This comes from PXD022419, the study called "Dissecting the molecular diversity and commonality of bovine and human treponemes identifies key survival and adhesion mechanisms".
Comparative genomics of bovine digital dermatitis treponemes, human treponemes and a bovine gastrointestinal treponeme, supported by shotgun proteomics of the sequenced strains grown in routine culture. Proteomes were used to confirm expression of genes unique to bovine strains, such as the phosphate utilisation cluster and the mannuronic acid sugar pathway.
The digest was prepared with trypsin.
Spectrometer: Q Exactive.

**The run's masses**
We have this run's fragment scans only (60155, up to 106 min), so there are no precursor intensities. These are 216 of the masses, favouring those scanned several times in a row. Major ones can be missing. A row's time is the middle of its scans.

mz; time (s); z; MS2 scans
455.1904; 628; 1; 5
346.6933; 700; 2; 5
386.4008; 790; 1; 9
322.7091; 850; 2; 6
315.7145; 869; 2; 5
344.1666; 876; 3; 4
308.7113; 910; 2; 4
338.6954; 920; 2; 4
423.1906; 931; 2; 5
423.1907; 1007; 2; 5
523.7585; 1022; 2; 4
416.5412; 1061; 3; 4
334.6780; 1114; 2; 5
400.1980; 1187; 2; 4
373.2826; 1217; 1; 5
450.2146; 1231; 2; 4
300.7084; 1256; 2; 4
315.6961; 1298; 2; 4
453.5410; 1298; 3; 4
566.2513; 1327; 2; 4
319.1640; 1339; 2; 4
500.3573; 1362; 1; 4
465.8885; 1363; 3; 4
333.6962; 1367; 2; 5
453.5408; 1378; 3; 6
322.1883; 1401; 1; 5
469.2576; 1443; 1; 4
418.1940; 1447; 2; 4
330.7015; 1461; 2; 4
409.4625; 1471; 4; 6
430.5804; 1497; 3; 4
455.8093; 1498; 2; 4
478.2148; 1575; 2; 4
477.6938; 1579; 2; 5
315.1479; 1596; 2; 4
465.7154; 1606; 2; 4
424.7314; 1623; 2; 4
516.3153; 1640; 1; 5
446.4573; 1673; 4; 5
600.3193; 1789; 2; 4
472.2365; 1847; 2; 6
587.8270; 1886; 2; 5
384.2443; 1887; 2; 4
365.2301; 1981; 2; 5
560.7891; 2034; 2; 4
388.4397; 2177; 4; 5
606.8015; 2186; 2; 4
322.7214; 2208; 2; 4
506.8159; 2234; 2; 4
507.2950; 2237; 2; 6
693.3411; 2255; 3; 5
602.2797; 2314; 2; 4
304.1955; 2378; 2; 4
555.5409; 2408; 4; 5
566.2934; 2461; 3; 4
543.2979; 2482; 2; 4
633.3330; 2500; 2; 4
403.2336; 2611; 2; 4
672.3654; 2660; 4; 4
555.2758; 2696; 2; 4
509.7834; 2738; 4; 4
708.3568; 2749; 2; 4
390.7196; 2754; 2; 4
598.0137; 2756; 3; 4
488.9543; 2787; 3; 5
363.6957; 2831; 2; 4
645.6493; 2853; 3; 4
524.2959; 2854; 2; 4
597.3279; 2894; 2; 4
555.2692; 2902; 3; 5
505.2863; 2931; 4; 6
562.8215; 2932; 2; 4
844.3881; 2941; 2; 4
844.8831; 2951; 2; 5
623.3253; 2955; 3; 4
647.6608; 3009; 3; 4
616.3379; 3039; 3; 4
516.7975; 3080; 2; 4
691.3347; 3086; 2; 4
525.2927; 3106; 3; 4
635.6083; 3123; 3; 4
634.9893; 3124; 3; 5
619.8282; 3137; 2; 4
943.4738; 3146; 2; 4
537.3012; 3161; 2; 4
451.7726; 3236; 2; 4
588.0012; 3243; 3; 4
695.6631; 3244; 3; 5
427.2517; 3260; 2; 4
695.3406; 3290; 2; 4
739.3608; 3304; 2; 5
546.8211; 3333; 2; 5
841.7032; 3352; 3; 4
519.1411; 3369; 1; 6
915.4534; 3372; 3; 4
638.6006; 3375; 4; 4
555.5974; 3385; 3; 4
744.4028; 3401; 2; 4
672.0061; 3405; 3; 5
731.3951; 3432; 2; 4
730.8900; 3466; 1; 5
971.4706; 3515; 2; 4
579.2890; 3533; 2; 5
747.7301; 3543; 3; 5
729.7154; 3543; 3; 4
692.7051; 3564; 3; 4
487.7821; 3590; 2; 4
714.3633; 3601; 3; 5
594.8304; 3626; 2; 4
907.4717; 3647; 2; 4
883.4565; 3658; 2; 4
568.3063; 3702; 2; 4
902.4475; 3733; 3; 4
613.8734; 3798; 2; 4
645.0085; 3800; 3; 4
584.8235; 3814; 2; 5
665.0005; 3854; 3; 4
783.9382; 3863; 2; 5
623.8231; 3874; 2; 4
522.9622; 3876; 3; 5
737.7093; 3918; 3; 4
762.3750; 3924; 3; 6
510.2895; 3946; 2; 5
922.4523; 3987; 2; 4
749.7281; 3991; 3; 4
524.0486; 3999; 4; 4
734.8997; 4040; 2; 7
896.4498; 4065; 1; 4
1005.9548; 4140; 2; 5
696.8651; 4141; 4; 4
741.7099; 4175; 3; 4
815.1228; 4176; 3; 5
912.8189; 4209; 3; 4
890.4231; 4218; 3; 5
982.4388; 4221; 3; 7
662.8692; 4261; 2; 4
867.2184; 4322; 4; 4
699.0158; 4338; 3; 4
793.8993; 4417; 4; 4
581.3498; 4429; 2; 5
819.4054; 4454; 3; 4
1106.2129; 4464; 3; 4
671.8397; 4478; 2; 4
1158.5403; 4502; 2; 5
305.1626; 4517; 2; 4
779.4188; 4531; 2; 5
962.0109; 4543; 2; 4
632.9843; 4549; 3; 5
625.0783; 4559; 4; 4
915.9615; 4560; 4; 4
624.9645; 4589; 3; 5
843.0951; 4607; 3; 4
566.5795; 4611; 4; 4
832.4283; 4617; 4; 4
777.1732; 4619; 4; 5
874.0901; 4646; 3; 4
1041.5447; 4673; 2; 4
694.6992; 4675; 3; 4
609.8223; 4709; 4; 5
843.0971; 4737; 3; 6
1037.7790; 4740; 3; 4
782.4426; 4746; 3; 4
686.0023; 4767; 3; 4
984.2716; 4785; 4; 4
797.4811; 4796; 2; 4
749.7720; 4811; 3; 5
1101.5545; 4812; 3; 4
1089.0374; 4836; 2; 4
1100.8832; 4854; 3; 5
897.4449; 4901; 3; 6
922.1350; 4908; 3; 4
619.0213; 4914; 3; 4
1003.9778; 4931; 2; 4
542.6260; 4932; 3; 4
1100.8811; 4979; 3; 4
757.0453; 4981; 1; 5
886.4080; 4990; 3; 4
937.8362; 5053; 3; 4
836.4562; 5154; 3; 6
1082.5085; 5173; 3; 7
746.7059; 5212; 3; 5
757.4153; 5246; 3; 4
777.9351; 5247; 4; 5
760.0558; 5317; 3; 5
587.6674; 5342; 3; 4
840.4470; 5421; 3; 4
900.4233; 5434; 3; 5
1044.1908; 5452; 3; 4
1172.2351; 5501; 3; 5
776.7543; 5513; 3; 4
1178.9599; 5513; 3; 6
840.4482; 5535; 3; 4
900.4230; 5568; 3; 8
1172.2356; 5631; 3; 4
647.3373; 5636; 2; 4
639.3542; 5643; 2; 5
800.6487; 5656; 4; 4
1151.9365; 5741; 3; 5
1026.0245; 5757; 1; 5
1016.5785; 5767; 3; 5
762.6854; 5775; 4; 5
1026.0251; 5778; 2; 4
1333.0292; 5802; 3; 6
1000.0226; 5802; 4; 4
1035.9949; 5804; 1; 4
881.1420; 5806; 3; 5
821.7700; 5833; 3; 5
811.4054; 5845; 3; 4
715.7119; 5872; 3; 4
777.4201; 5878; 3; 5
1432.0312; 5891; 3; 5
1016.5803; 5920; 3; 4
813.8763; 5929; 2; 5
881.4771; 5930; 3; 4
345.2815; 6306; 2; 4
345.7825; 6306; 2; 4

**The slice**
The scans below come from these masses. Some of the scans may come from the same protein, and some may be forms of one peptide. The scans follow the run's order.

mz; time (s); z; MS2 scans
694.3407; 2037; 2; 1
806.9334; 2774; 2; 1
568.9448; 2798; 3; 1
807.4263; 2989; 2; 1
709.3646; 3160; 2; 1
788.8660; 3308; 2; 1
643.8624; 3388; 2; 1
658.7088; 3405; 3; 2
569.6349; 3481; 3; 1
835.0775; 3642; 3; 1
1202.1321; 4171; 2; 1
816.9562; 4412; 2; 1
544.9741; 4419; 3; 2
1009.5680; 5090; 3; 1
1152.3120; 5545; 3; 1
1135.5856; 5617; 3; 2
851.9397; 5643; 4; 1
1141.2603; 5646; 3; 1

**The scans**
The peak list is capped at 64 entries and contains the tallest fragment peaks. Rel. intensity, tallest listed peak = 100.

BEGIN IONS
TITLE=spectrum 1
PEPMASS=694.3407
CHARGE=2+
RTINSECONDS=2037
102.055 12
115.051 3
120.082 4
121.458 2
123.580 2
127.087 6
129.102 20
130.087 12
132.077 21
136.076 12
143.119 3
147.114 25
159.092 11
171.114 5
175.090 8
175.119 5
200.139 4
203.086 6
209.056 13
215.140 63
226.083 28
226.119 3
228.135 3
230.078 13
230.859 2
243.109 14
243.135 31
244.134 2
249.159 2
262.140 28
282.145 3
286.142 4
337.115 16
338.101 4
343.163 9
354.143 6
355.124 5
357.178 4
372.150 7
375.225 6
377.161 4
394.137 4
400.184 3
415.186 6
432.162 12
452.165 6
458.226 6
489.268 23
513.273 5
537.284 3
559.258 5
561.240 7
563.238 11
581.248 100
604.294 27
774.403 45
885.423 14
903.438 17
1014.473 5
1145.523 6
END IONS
Interpreted peaks:
215.140: a2
774.403: y7
243.135: b2
262.140: y2
604.294: y5
147.114: y1
489.268: y4
129.102: y1-H2O
903.438: y8
885.423: y8-H2O
243.109: internal NQ
230.078: internal DN
102.055: imm E
130.087: y1-NH3
343.163: internal LDN
372.150: internal ENQ
354.143: internal ENQ-H2O
375.225: y3
415.186: internal EGLD
171.114: internal GL
1014.473: y9-NH3
286.142: internal GLD
357.178: b3
200.139: internal NI-CO
143.119: internal GL-CO
400.184: internal GLDN
228.135: internal NI
First choice: IENQEGLDNIDK (prob. 99%)
Source protein: Pyruvate kinase (pyk, A0AAE6M8U2, Treponema phagedenis)

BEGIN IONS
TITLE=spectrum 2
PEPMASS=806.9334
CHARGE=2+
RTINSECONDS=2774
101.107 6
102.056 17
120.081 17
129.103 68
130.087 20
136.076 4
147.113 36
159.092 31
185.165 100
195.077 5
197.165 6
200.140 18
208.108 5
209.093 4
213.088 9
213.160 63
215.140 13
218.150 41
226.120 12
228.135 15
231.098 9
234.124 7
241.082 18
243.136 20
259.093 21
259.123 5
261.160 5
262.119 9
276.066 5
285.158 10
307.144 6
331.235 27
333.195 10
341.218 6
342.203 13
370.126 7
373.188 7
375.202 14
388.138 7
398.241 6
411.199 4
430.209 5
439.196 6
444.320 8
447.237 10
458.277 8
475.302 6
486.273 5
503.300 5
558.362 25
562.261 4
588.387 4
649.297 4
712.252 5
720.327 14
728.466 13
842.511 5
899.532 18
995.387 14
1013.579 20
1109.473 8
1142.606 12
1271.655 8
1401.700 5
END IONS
Interpreted peaks:
185.165: a2
129.103: y1-H2O
213.160: b2
218.150: y2
147.113: y1
331.235: y3
558.362: y5
259.093: internal EE
130.087: y1-NH3
243.136: internal LE
1013.579: y10
241.082: internal EE-H2O
200.140: y2-H2O
899.532: y9
102.056: imm E
228.135: internal IN
728.466: y7
215.140: internal LE-CO
342.203: b3
285.158: internal NGI
231.098: internal EE-CO
444.320: y4
1271.655: y12
370.126: internal EEE-H2O
388.138: internal EEE
398.241: internal GINI
341.218: internal INI
101.107: imm K
842.511: y8
First choice: VLEEENGNGINIIAK (prob. 99%)
Source protein: Pyruvate kinase (pyk, A0AAE6M8U2, Treponema phagedenis)

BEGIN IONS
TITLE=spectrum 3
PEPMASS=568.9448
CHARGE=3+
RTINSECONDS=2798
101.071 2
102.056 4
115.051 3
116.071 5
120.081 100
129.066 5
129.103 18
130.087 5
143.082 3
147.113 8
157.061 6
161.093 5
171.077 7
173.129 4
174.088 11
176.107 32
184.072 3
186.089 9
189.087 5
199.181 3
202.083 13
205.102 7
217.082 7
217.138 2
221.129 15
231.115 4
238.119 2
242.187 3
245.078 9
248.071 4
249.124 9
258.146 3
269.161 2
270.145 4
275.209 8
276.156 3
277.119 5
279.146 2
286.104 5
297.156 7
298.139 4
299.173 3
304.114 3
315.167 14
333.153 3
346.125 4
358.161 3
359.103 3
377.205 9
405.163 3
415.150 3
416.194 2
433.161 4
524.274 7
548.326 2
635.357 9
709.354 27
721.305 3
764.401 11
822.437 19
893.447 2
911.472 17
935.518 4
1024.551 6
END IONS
Interpreted peaks:
120.081: imm F
129.103: y1-H2O
911.472: y7
221.129: a2
764.401: y6
249.124: b2
635.357: y5
147.113: y1
275.209: y2
1024.551: y8
286.104: internal STD-H2O
130.087: y1-NH3
346.125: internal TDE
433.161: internal STDE
231.115: b2-H2O
102.056: imm E
358.161: internal DEL
304.114: internal STD
405.163: internal TSTD
893.447: y7-H2O
548.326: y4
First choice: FTSTDELFESC(cam)IKK (prob. 99%)
Source protein: Pyruvate kinase (pyk, A0AAE6M8U2, Treponema phagedenis)
Looks chimeric with: NSLIGQFTEK (2+, m/z 568.80): b2 202.083, y2 276.156, b3 315.167, y3 377.205, y4 524.274, y6 709.354, y7 822.437, y8 935.518

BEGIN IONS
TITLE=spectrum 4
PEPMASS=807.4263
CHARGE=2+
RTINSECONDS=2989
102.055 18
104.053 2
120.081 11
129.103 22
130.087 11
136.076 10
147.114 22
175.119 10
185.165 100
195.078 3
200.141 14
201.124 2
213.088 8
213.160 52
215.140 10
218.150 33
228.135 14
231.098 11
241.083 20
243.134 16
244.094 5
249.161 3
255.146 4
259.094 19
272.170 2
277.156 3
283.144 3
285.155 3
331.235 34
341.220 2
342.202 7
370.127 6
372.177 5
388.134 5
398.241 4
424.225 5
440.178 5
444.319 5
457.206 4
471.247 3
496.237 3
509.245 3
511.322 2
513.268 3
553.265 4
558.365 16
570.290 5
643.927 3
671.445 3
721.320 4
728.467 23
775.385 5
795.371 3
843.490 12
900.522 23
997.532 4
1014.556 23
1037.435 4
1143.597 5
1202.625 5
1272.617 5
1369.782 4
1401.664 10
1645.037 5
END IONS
Compared with scan 2, this peptide measures about 0.99 Da heavier. Shared peaks include that scan's b2, b3, y1, y2, y3, y4, y5 and y7. Moved by the same mass: scan 2's y8 to 843.490, y9 to 900.522, y10 to 1014.556.
Interpreted peaks:
185.165: a2
213.160: b2
331.235: y3
218.150: y2
900.522: y9
728.467: y7
1014.556: y10
129.103: y1-H2O
147.114: y1
241.083: internal EE-H2O
259.094: internal EE
102.055: imm E
558.365: y5
243.134: internal LE
200.141: y2-H2O
228.135: internal IN
843.490: y8
231.098: internal EE-CO
130.087: y1-NH3
215.140: internal LE-CO
1401.664: y13
342.202: b3
370.127: internal EEE-H2O
372.177: internal LEE
1143.597: y11
444.319: y4
244.094: internal EN
388.134: internal EEE
398.241: internal GINI
997.532: y10-NH3
285.155: internal GIN
471.247: b4
671.445: y6
341.220: internal INI
201.124: y2-NH3
First choice: VLEEENGN(deam)GINIIAK (prob. 99%)
Source protein: Pyruvate kinase (pyk, A0AAE6M8U2, Treponema phagedenis)

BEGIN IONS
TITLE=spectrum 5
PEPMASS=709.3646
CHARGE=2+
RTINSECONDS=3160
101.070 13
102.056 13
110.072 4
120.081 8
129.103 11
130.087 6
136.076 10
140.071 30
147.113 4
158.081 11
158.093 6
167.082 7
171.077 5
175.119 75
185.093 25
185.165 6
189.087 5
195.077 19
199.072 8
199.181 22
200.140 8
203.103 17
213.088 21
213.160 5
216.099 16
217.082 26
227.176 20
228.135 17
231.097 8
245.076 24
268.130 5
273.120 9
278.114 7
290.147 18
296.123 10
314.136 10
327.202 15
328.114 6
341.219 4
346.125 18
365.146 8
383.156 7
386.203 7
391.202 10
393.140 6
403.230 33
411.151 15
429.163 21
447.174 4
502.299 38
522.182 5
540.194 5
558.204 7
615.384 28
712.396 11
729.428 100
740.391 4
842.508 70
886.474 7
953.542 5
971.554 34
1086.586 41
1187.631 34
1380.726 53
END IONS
Interpreted peaks:
729.428: y6
175.119: y1
842.508: y7
1086.586: y9
502.299: y4
1187.631: y10
971.554: y8
403.230: y3
615.384: y5
217.082: internal TD
245.076: internal DE
213.088: b2-H2O
429.163: b4-H2O
346.125: internal TDE
290.147: y2
228.135: internal IN
203.103: a2
327.202: internal NLV
102.056: a1
712.396: y6-NH3
314.136: b3-H2O
273.120: y2-NH3
199.072: internal TD-H2O
200.140: internal IN-CO
231.097: b2
386.203: y3-NH3
558.204: b5-H2O
328.114: internal TDE-H2O
185.165: internal LV-CO
158.093: y1-NH3
953.542: y8-H2O
189.087: internal TD-CO
213.160: internal LV
341.219: internal INL
447.174: b4
First choice: ETTDEINLVIDR (prob. 99%)
Source protein: Pyruvate kinase (pyk, A0AAE6M8U2, Treponema phagedenis)

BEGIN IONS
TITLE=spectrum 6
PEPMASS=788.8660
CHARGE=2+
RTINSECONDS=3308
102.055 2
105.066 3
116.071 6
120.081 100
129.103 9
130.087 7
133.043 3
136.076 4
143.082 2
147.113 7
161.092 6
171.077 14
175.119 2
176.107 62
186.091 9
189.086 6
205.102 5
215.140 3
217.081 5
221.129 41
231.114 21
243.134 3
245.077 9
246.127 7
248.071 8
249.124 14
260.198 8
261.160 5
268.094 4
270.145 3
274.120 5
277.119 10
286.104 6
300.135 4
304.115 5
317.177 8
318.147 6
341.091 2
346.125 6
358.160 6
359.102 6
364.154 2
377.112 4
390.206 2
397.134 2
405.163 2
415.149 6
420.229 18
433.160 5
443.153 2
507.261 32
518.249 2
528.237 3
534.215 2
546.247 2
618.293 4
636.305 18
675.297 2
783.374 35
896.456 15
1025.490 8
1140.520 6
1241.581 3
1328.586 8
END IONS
Compared with scan 3, the neutral mass is about 128.10 Da lighter. The peaks in common include that scan's b2 and y1. Moved by the same mass: that scan's y4 to 420.229 (y3 here), y5 to 507.261 (y4 here), y6 to 636.305 (y5 here), y7 to 783.374 (y6 here), y8 to 896.456 (y7 here).
Interpreted peaks:
120.081: imm F
221.129: a2
783.374: y6
507.261: y4
231.114: b2-H2O
420.229: y3
636.305: y5
896.456: y7
249.124: b2
171.077: internal TS-H2O
277.119: internal FE
129.103: y1-H2O
245.077: internal DE
1025.490: y8
248.071: internal SC(cam)
260.198: y2
147.113: y1
130.087: y1-NH3
246.127: internal C(cam)I-CO
318.147: b3-H2O
358.160: internal DEL
346.125: internal TDE
1140.520: y9
286.104: internal STD-H2O
189.086: internal TS
161.092: internal TS-CO
359.102: internal ESC(cam)-H2O
217.081: internal TD
304.115: internal STD
274.120: internal C(cam)I
261.160: internal LF
433.160: internal STDE
618.293: y5-H2O
377.112: internal ESC(cam)
133.043: imm C(cam)
215.140: internal EL-CO
1241.581: y10
243.134: internal EL
390.206: internal ELF
364.154: internal FES
405.163: internal TSTD
534.215: b5-H2O
102.055: imm E
First choice: FTSTDELFESC(cam)IK (prob. 99%)
Source protein: Pyruvate kinase (pyk, A0AAE6M8U2, Treponema phagedenis)

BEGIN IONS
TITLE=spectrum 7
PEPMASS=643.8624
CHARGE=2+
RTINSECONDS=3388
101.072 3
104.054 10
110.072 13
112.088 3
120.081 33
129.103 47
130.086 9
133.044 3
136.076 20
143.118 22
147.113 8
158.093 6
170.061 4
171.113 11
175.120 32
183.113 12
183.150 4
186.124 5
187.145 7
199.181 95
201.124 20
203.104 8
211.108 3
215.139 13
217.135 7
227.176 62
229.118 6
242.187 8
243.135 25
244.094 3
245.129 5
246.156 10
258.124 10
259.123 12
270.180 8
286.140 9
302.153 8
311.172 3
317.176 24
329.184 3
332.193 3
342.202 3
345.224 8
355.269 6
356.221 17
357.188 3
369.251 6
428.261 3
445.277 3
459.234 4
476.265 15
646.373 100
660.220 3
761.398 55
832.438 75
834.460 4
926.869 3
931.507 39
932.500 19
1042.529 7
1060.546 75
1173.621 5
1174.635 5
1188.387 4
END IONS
Interpreted peaks:
646.373: y6
199.181: a2
832.438: y8
1060.546: y10
227.176: b2
761.398: y7
931.507: y9
175.120: y1
243.135: internal LE
143.118: internal VA-CO
201.124: internal EV-CO
356.221: b3
476.265: y4
215.139: internal LE-CO
171.113: internal VA
104.054: imm M
246.156: y2
286.140: internal VAD
302.153: internal GIM
345.224: y3
1042.529: y10-H2O
229.118: internal EV
158.093: y1-NH3
1173.621: y11
459.234: y4-NH3
342.202: internal LEV
112.088: imm R-NH3
244.094: internal ADG
211.108: internal EV-H2O
First choice: ILEVADGIMVAR (prob. 99%)
Source protein: Pyruvate kinase (pyk, A0AAE6M8U2, Treponema phagedenis)

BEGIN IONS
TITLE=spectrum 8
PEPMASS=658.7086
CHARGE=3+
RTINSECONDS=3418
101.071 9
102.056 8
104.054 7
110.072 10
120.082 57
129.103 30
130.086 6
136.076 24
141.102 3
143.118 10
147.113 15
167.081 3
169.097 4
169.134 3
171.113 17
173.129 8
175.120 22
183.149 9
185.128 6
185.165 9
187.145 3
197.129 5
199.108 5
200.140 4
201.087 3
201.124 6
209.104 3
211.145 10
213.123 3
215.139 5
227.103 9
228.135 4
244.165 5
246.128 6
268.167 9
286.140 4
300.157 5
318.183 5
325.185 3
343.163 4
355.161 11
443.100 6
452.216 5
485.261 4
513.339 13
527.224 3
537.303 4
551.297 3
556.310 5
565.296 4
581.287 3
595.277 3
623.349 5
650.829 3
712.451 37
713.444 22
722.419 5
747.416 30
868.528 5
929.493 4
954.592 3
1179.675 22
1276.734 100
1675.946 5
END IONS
Interpreted peaks:
1276.734: y11
712.451: y6
175.120: y1
1179.675: y10
355.161: internal PEQ
101.071: imm Q
102.056: imm E
300.157: internal GIE
452.216: internal PPEQ
343.163: b4
286.140: b3
565.296: internal PPEQI
First choice: GDLGIEIPPEQIPLAQKR (prob. 65%)
Source protein: Pyruvate kinase (pyk, A0AAE6M8U2, Treponema phagedenis), if the peptide is right

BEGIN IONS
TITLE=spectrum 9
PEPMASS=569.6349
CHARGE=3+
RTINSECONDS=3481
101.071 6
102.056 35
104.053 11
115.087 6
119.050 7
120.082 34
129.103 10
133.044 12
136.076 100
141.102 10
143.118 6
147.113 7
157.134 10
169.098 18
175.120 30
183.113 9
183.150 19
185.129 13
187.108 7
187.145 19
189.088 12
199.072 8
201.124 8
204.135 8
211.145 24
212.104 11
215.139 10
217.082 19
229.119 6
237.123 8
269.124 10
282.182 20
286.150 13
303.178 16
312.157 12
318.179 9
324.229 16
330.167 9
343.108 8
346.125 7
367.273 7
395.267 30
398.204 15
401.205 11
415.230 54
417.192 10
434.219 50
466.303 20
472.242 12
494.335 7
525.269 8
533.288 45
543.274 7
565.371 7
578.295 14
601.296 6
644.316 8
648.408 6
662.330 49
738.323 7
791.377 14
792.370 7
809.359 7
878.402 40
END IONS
Interpreted peaks:
136.076: imm Y
434.219: y3
662.330: y5
533.288: y4
878.402: y7
102.056: imm E
175.120: y1
395.267: b4
211.145: internal PI
282.182: b3
466.303: b5
217.082: internal SE
183.150: internal PI-CO
169.098: b2
303.178: y2
324.229: internal PII
791.377: y6
185.129: internal IA
286.150: y2-NH3
189.088: internal SE-CO
104.053: imm M
157.134: internal IA-CO
141.102: a2
417.192: y3-NH3
183.113: internal VT-H2O
201.124: internal VT
644.316: y5-H2O
199.072: internal SE-H2O
346.125: internal SEE
565.371: b6
494.335: internal PIIAV
367.273: a4
229.119: internal EV
648.408: b7-H2O
101.071: imm Q
First choice: APIIAVTYSEEVMQR (prob. 99%)
Source protein: Pyruvate kinase (pyk, A0AAE6M8U2, Treponema phagedenis)

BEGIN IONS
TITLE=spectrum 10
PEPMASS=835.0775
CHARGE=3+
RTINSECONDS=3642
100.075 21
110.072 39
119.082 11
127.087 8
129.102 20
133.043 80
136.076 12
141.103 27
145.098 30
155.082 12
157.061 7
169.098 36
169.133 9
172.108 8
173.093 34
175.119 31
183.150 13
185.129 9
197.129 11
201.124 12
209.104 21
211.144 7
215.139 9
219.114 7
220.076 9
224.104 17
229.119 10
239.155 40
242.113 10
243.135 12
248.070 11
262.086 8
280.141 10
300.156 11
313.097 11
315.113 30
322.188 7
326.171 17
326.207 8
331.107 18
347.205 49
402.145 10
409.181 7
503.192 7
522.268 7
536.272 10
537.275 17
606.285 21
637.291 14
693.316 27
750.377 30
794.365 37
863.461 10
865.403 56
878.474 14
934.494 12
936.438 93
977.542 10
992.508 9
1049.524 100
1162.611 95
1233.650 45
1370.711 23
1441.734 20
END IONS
Interpreted peaks:
1049.524: y11
1162.611: y12
936.438: y10
133.043: imm C(cam)
865.403: y9
347.205: y3
1233.650: y13
110.072: imm H
794.365: y8
173.093: b2
175.119: y1
145.098: a2
315.113: b3-H2O
693.316: y7
1370.711: y14
606.285: y6
209.104: internal AH
1441.734: y15
243.135: internal LE
201.124: internal LD-CO
155.082: b2-H2O
300.156: internal ALD
248.070: internal C(cam)S
280.141: internal AHA
229.119: internal LD
402.145: b4-H2O
185.129: internal AL
220.076: internal C(cam)S-CO
215.139: internal LE-CO
262.086: internal TC(cam)
409.181: internal EAHA
503.192: b5-H2O
322.188: internal HAI
First choice: ATC(cam)STALDLEAHAIIAATSSGDTAR (prob. 99%)
Source protein: Pyruvate kinase (pyk, A0AAE6M8U2, Treponema phagedenis)

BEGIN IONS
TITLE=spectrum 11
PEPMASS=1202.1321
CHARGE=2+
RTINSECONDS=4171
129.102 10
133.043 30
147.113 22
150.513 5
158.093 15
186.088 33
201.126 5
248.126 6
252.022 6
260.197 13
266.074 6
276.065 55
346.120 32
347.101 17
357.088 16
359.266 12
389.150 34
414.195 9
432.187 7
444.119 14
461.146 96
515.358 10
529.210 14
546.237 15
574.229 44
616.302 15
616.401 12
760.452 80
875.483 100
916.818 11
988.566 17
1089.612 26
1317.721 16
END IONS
Interpreted peaks:
875.483: y9
461.146: b4
760.452: y8
276.065: internal C(cam)D
574.229: b5
389.150: internal C(cam)DI
186.088: b2
346.120: b3
133.043: imm C(cam)
1089.612: y11
147.113: y1
988.566: y10
347.101: internal AC(cam)D
546.237: a5
158.093: a2
444.119: b4-NH3
260.197: y2
359.266: y3
616.401: y6
515.358: y5
129.102: y1-H2O
414.195: internal NGEI
First choice: NAC(cam)DILTNGEIITLN(deam)GSTGVVLK (prob. 99%)
Source protein: Pyruvate kinase (pyk, A0AAE6M8U2, Treponema phagedenis)

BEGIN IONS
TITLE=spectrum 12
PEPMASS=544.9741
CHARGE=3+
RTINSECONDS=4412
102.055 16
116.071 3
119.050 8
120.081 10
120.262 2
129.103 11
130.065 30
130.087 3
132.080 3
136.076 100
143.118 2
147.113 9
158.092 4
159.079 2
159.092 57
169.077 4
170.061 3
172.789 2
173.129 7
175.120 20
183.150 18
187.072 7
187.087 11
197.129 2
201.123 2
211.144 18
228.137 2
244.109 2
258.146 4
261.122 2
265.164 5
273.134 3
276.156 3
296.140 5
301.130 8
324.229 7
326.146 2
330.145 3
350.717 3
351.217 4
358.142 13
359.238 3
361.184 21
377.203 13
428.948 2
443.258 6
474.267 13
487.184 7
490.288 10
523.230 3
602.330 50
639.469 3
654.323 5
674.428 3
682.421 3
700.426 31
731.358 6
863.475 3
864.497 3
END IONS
Interpreted peaks:
136.076: imm Y
159.092: imm W
700.426: y6
183.150: internal PL-CO
211.144: internal PL
102.055: imm E
377.203: y3
129.103: y1-H2O
490.288: y4
147.113: y1
301.130: internal NW
173.129: a2
324.229: internal PLL
654.323: b6-NH3
258.146: y2-H2O
276.156: y2
350.717: y6²⁺
130.087: y1-NH3
273.134: internal NW-CO
682.421: y6-H2O
261.122: internal YP
201.123: b2
244.109: internal WG
First choice: LSLNWGVYPLLTEK (prob. 99%)
Source protein: Pyruvate kinase (pyk, A0AAE6M8U2, Treponema phagedenis)

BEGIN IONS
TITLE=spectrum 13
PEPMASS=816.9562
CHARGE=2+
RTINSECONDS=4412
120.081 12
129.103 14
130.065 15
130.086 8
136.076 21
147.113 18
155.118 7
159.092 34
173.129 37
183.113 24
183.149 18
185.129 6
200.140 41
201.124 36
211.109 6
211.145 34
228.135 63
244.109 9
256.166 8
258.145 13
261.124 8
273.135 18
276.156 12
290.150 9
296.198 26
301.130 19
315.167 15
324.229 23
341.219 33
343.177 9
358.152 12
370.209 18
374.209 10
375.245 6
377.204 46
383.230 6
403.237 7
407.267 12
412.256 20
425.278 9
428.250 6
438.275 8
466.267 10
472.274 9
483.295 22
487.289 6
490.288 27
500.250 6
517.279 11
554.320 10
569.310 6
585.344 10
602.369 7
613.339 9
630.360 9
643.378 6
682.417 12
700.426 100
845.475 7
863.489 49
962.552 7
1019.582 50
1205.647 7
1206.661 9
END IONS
The same neutral mass as scan 12, in a different charge state and at about the same time. Recurring here: scan 12's b2, y1, y2, y3, y4 and y6.
Interpreted peaks:
700.426: y6
228.135: internal LN
1019.582: y9
863.489: y7
377.204: y3
200.140: internal LN-CO
173.129: a2
201.124: b2
211.145: internal PL
159.092: imm W
490.288: y4
296.198: b3-H2O
183.113: b2-H2O
324.229: internal PLL
136.076: imm Y
301.130: internal NW
273.135: internal NW-CO
147.113: y1
183.149: internal PL-CO
315.167: internal SLN
129.103: y1-H2O
258.145: y2-H2O
276.156: y2
358.152: internal NWG
682.417: y6-H2O
374.209: internal YPL
554.320: internal PLLTE
425.278: internal PLLT
472.274: y4-H2O
244.109: internal WG
343.177: internal WGV
130.086: y1-NH3
261.124: internal YP
962.552: y8
845.475: y7-H2O
428.250: b4
487.289: internal YPLL
First choice: LSLNWGVYPLLTEK (prob. 99%)
Source protein: Pyruvate kinase (pyk, A0AAE6M8U2, Treponema phagedenis)

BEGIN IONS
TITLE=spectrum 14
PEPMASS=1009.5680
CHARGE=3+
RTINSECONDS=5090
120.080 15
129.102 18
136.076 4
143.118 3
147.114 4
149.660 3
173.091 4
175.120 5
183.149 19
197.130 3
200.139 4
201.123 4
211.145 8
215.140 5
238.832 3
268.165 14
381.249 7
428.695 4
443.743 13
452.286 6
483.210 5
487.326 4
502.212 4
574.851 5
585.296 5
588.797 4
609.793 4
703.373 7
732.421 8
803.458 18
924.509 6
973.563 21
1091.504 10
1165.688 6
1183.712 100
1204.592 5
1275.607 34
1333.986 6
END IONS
Interpreted peaks:
1183.712: y12
1275.607: b13
973.563: y10
183.149: internal IP-CO
803.458: y8
129.102: y1-H2O
120.080: imm F
268.165: internal GIP
1091.504: b11
211.145: internal IP
732.421: y7
703.373: b7
381.249: internal GIPI
1165.688: y12-H2O
452.286: internal PIGLA
215.140: internal LT
1204.592: b12
200.139: b2
487.326: y4
147.114: y1
173.091: internal TA
197.130: internal LT-H2O
First choice: AKDAGFLTDGDLAILTAGIPIGLAGSTNILK (prob. 90%)
Source protein: Pyruvate kinase (pyk, A0AAE6M8U2, Treponema phagedenis)

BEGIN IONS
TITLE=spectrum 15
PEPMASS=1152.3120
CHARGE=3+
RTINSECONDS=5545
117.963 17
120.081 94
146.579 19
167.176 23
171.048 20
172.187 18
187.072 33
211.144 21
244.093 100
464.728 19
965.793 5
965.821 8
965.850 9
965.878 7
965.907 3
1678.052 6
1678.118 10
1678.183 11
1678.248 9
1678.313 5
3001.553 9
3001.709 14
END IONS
Interpreted peaks:
244.093: b3
120.081: imm F
187.072: b2
211.144: internal IP
First choice: DAGFLTDGDLAILTAGIPIGLAGSTNILKIETVGK (prob. 60%)
Source protein: Pyruvate kinase (pyk, A0AAE6M8U2, Treponema phagedenis), if the peptide is right

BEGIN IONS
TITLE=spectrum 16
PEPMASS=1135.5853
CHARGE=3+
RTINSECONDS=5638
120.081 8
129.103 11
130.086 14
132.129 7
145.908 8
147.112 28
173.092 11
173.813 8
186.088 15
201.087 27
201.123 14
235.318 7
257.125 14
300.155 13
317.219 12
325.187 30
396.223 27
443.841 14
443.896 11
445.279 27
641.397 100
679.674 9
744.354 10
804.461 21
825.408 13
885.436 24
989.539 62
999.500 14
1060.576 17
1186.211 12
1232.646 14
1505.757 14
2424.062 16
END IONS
Interpreted peaks:
641.397: y6
989.539: y9
325.187: internal PVQ
147.112: y1
201.087: b2
396.223: internal PVQA
445.279: y4
885.436: b9
804.461: y7
1060.576: y10
186.088: internal AN
1505.757: y15
257.125: internal ANA
201.123: internal VT
130.086: y1-NH3
300.155: b3
317.219: y3
129.103: y1-H2O
173.092: a2
First choice: AEVTDIANAILDGTSAIMLSGETAAGQYPVQAVK (prob. 90%)
Source protein: Pyruvate kinase (pyk, A0AAE6M8U2, Treponema phagedenis)

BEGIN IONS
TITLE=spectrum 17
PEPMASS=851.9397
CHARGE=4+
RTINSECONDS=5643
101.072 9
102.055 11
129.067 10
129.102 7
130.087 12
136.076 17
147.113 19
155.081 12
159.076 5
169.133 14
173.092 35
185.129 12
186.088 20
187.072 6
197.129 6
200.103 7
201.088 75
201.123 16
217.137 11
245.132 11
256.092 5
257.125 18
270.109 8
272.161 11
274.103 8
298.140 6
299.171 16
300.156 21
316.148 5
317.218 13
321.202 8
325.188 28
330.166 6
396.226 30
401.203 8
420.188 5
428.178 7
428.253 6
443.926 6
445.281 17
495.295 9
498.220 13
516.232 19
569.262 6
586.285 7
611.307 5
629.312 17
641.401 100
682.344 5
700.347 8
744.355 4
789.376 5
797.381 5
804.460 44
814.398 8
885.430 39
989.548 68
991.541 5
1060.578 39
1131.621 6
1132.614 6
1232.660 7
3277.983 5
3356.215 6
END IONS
Same neutral mass as scan 16, at another charge and at about the same time. The peaks in common include that scan's b9, y1, y3, y4, y6, y7, y9 and y10.
Interpreted peaks:
641.401: y6
201.088: b2
989.548: y9
804.460: y7
1060.578: y10
885.430: b9
173.092: a2
396.226: internal PVQA
325.188: internal PVQ
300.156: b3
186.088: internal AN
516.232: b5
147.113: y1
257.125: internal ANA
445.281: y4
136.076: imm Y
629.312: b6
299.171: internal IAN
201.123: internal VT
169.133: internal PV-CO
498.220: b5-H2O
317.218: y3
130.087: y1-NH3
185.129: internal IA
102.055: imm E
272.161: a3
245.132: internal IM
217.137: internal IM-CO
129.067: internal AG
495.295: internal PVQAV
101.072: imm Q
814.398: b8
401.203: b4
274.103: internal DGT
700.347: b7
321.202: y6²⁺
129.102: y1-H2O
200.103: internal QA
1232.660: y12
197.129: internal PV
428.253: y4-NH3
1131.621: y11
330.166: internal EVT
298.140: internal VTD-H2O
187.072: internal GE
159.076: internal GT
682.344: b7-H2O
611.307: b6-H2O
316.148: internal VTD
256.092: internal DGT-H2O
797.381: b8-NH3
420.188: internal AGQY
First choice: AEVTDIANAILDGTSAIMLSGETAAGQYPVQAVK (prob. 99%)
Source protein: Pyruvate kinase (pyk, A0AAE6M8U2, Treponema phagedenis)

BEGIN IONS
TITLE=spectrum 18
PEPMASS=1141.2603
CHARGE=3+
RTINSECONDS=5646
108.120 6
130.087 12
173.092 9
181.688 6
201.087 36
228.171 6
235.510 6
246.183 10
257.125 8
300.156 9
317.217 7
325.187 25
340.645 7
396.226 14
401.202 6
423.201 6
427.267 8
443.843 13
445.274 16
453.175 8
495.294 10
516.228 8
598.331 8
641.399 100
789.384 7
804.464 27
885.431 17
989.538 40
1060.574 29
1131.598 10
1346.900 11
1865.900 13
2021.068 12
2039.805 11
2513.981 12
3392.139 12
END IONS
Interpreted peaks:
641.399: y6
989.538: y9
201.087: b2
1060.574: y10
804.464: y7
325.187: internal PVQ
885.431: b9
445.274: y4
396.226: internal PVQA
130.087: y1-NH3
495.294: internal PVQAV
246.183: y2
1131.598: y11
300.156: b3
173.092: a2
257.125: internal ANA
516.228: b5
427.267: y4-H2O
317.217: y3
401.202: b4
228.171: y2-H2O
First choice: AEVTDIANAILDGTSAIM(ox)LSGETAAGQYPVQAVK as its M+1 isotope (prob. 90%)
Source protein: Pyruvate kinase (pyk, A0AAE6M8U2, Treponema phagedenis)

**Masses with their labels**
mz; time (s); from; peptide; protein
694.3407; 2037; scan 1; IENQEGLDNIDK; pyk
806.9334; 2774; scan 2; VLEEENGNGINIIAK; pyk
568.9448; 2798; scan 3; FTSTDELFESC(cam)IKK; pyk
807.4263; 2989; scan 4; VLEEENGN(deam)GINIIAK; pyk
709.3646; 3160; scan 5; ETTDEINLVIDR; pyk
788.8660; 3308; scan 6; FTSTDELFESC(cam)IK; pyk
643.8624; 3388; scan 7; ILEVADGIMVAR; pyk
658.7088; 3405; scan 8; GDLGIEIPPEQIPLAQKR (uncertain); pyk, if the peptide is right
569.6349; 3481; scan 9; APIIAVTYSEEVMQR; pyk
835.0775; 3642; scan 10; ATC(cam)STALDLEAHAIIAATSSGDTAR; pyk
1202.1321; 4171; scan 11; NAC(cam)DILTNGEIITLN(deam)GSTGVVLK; pyk
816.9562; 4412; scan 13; LSLNWGVYPLLTEK; pyk
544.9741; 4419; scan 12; LSLNWGVYPLLTEK; pyk
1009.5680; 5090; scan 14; AKDAGFLTDGDLAILTAGIPIGLAGSTNILK; pyk
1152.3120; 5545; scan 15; DAGFLTDGDLAILTAGIPIGLAGSTNILKIETVGK (uncertain); pyk, if the peptide is right
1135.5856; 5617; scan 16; AEVTDIANAILDGTSAIMLSGETAAGQYPVQAVK; pyk
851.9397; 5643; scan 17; AEVTDIANAILDGTSAIMLSGETAAGQYPVQAVK; pyk
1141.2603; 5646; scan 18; AEVTDIANAILDGTSAIM(ox)LSGETAAGQYPVQAVK as its M+1 isotope; pyk

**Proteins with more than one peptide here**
- Scans 1, 2, 3, 4, 5, 6, 7, 9, 10, 11, 12, 13, 14, 16, 17 and 18: 12 peptides of Pyruvate kinase (pyk, A0AAE6M8U2, Treponema phagedenis). These scans cover residues 205-243, 292-325, 362-386, 395-468, 515-526 and 558-580 of its 586 residues. Scans 8 and 15 may belong here too.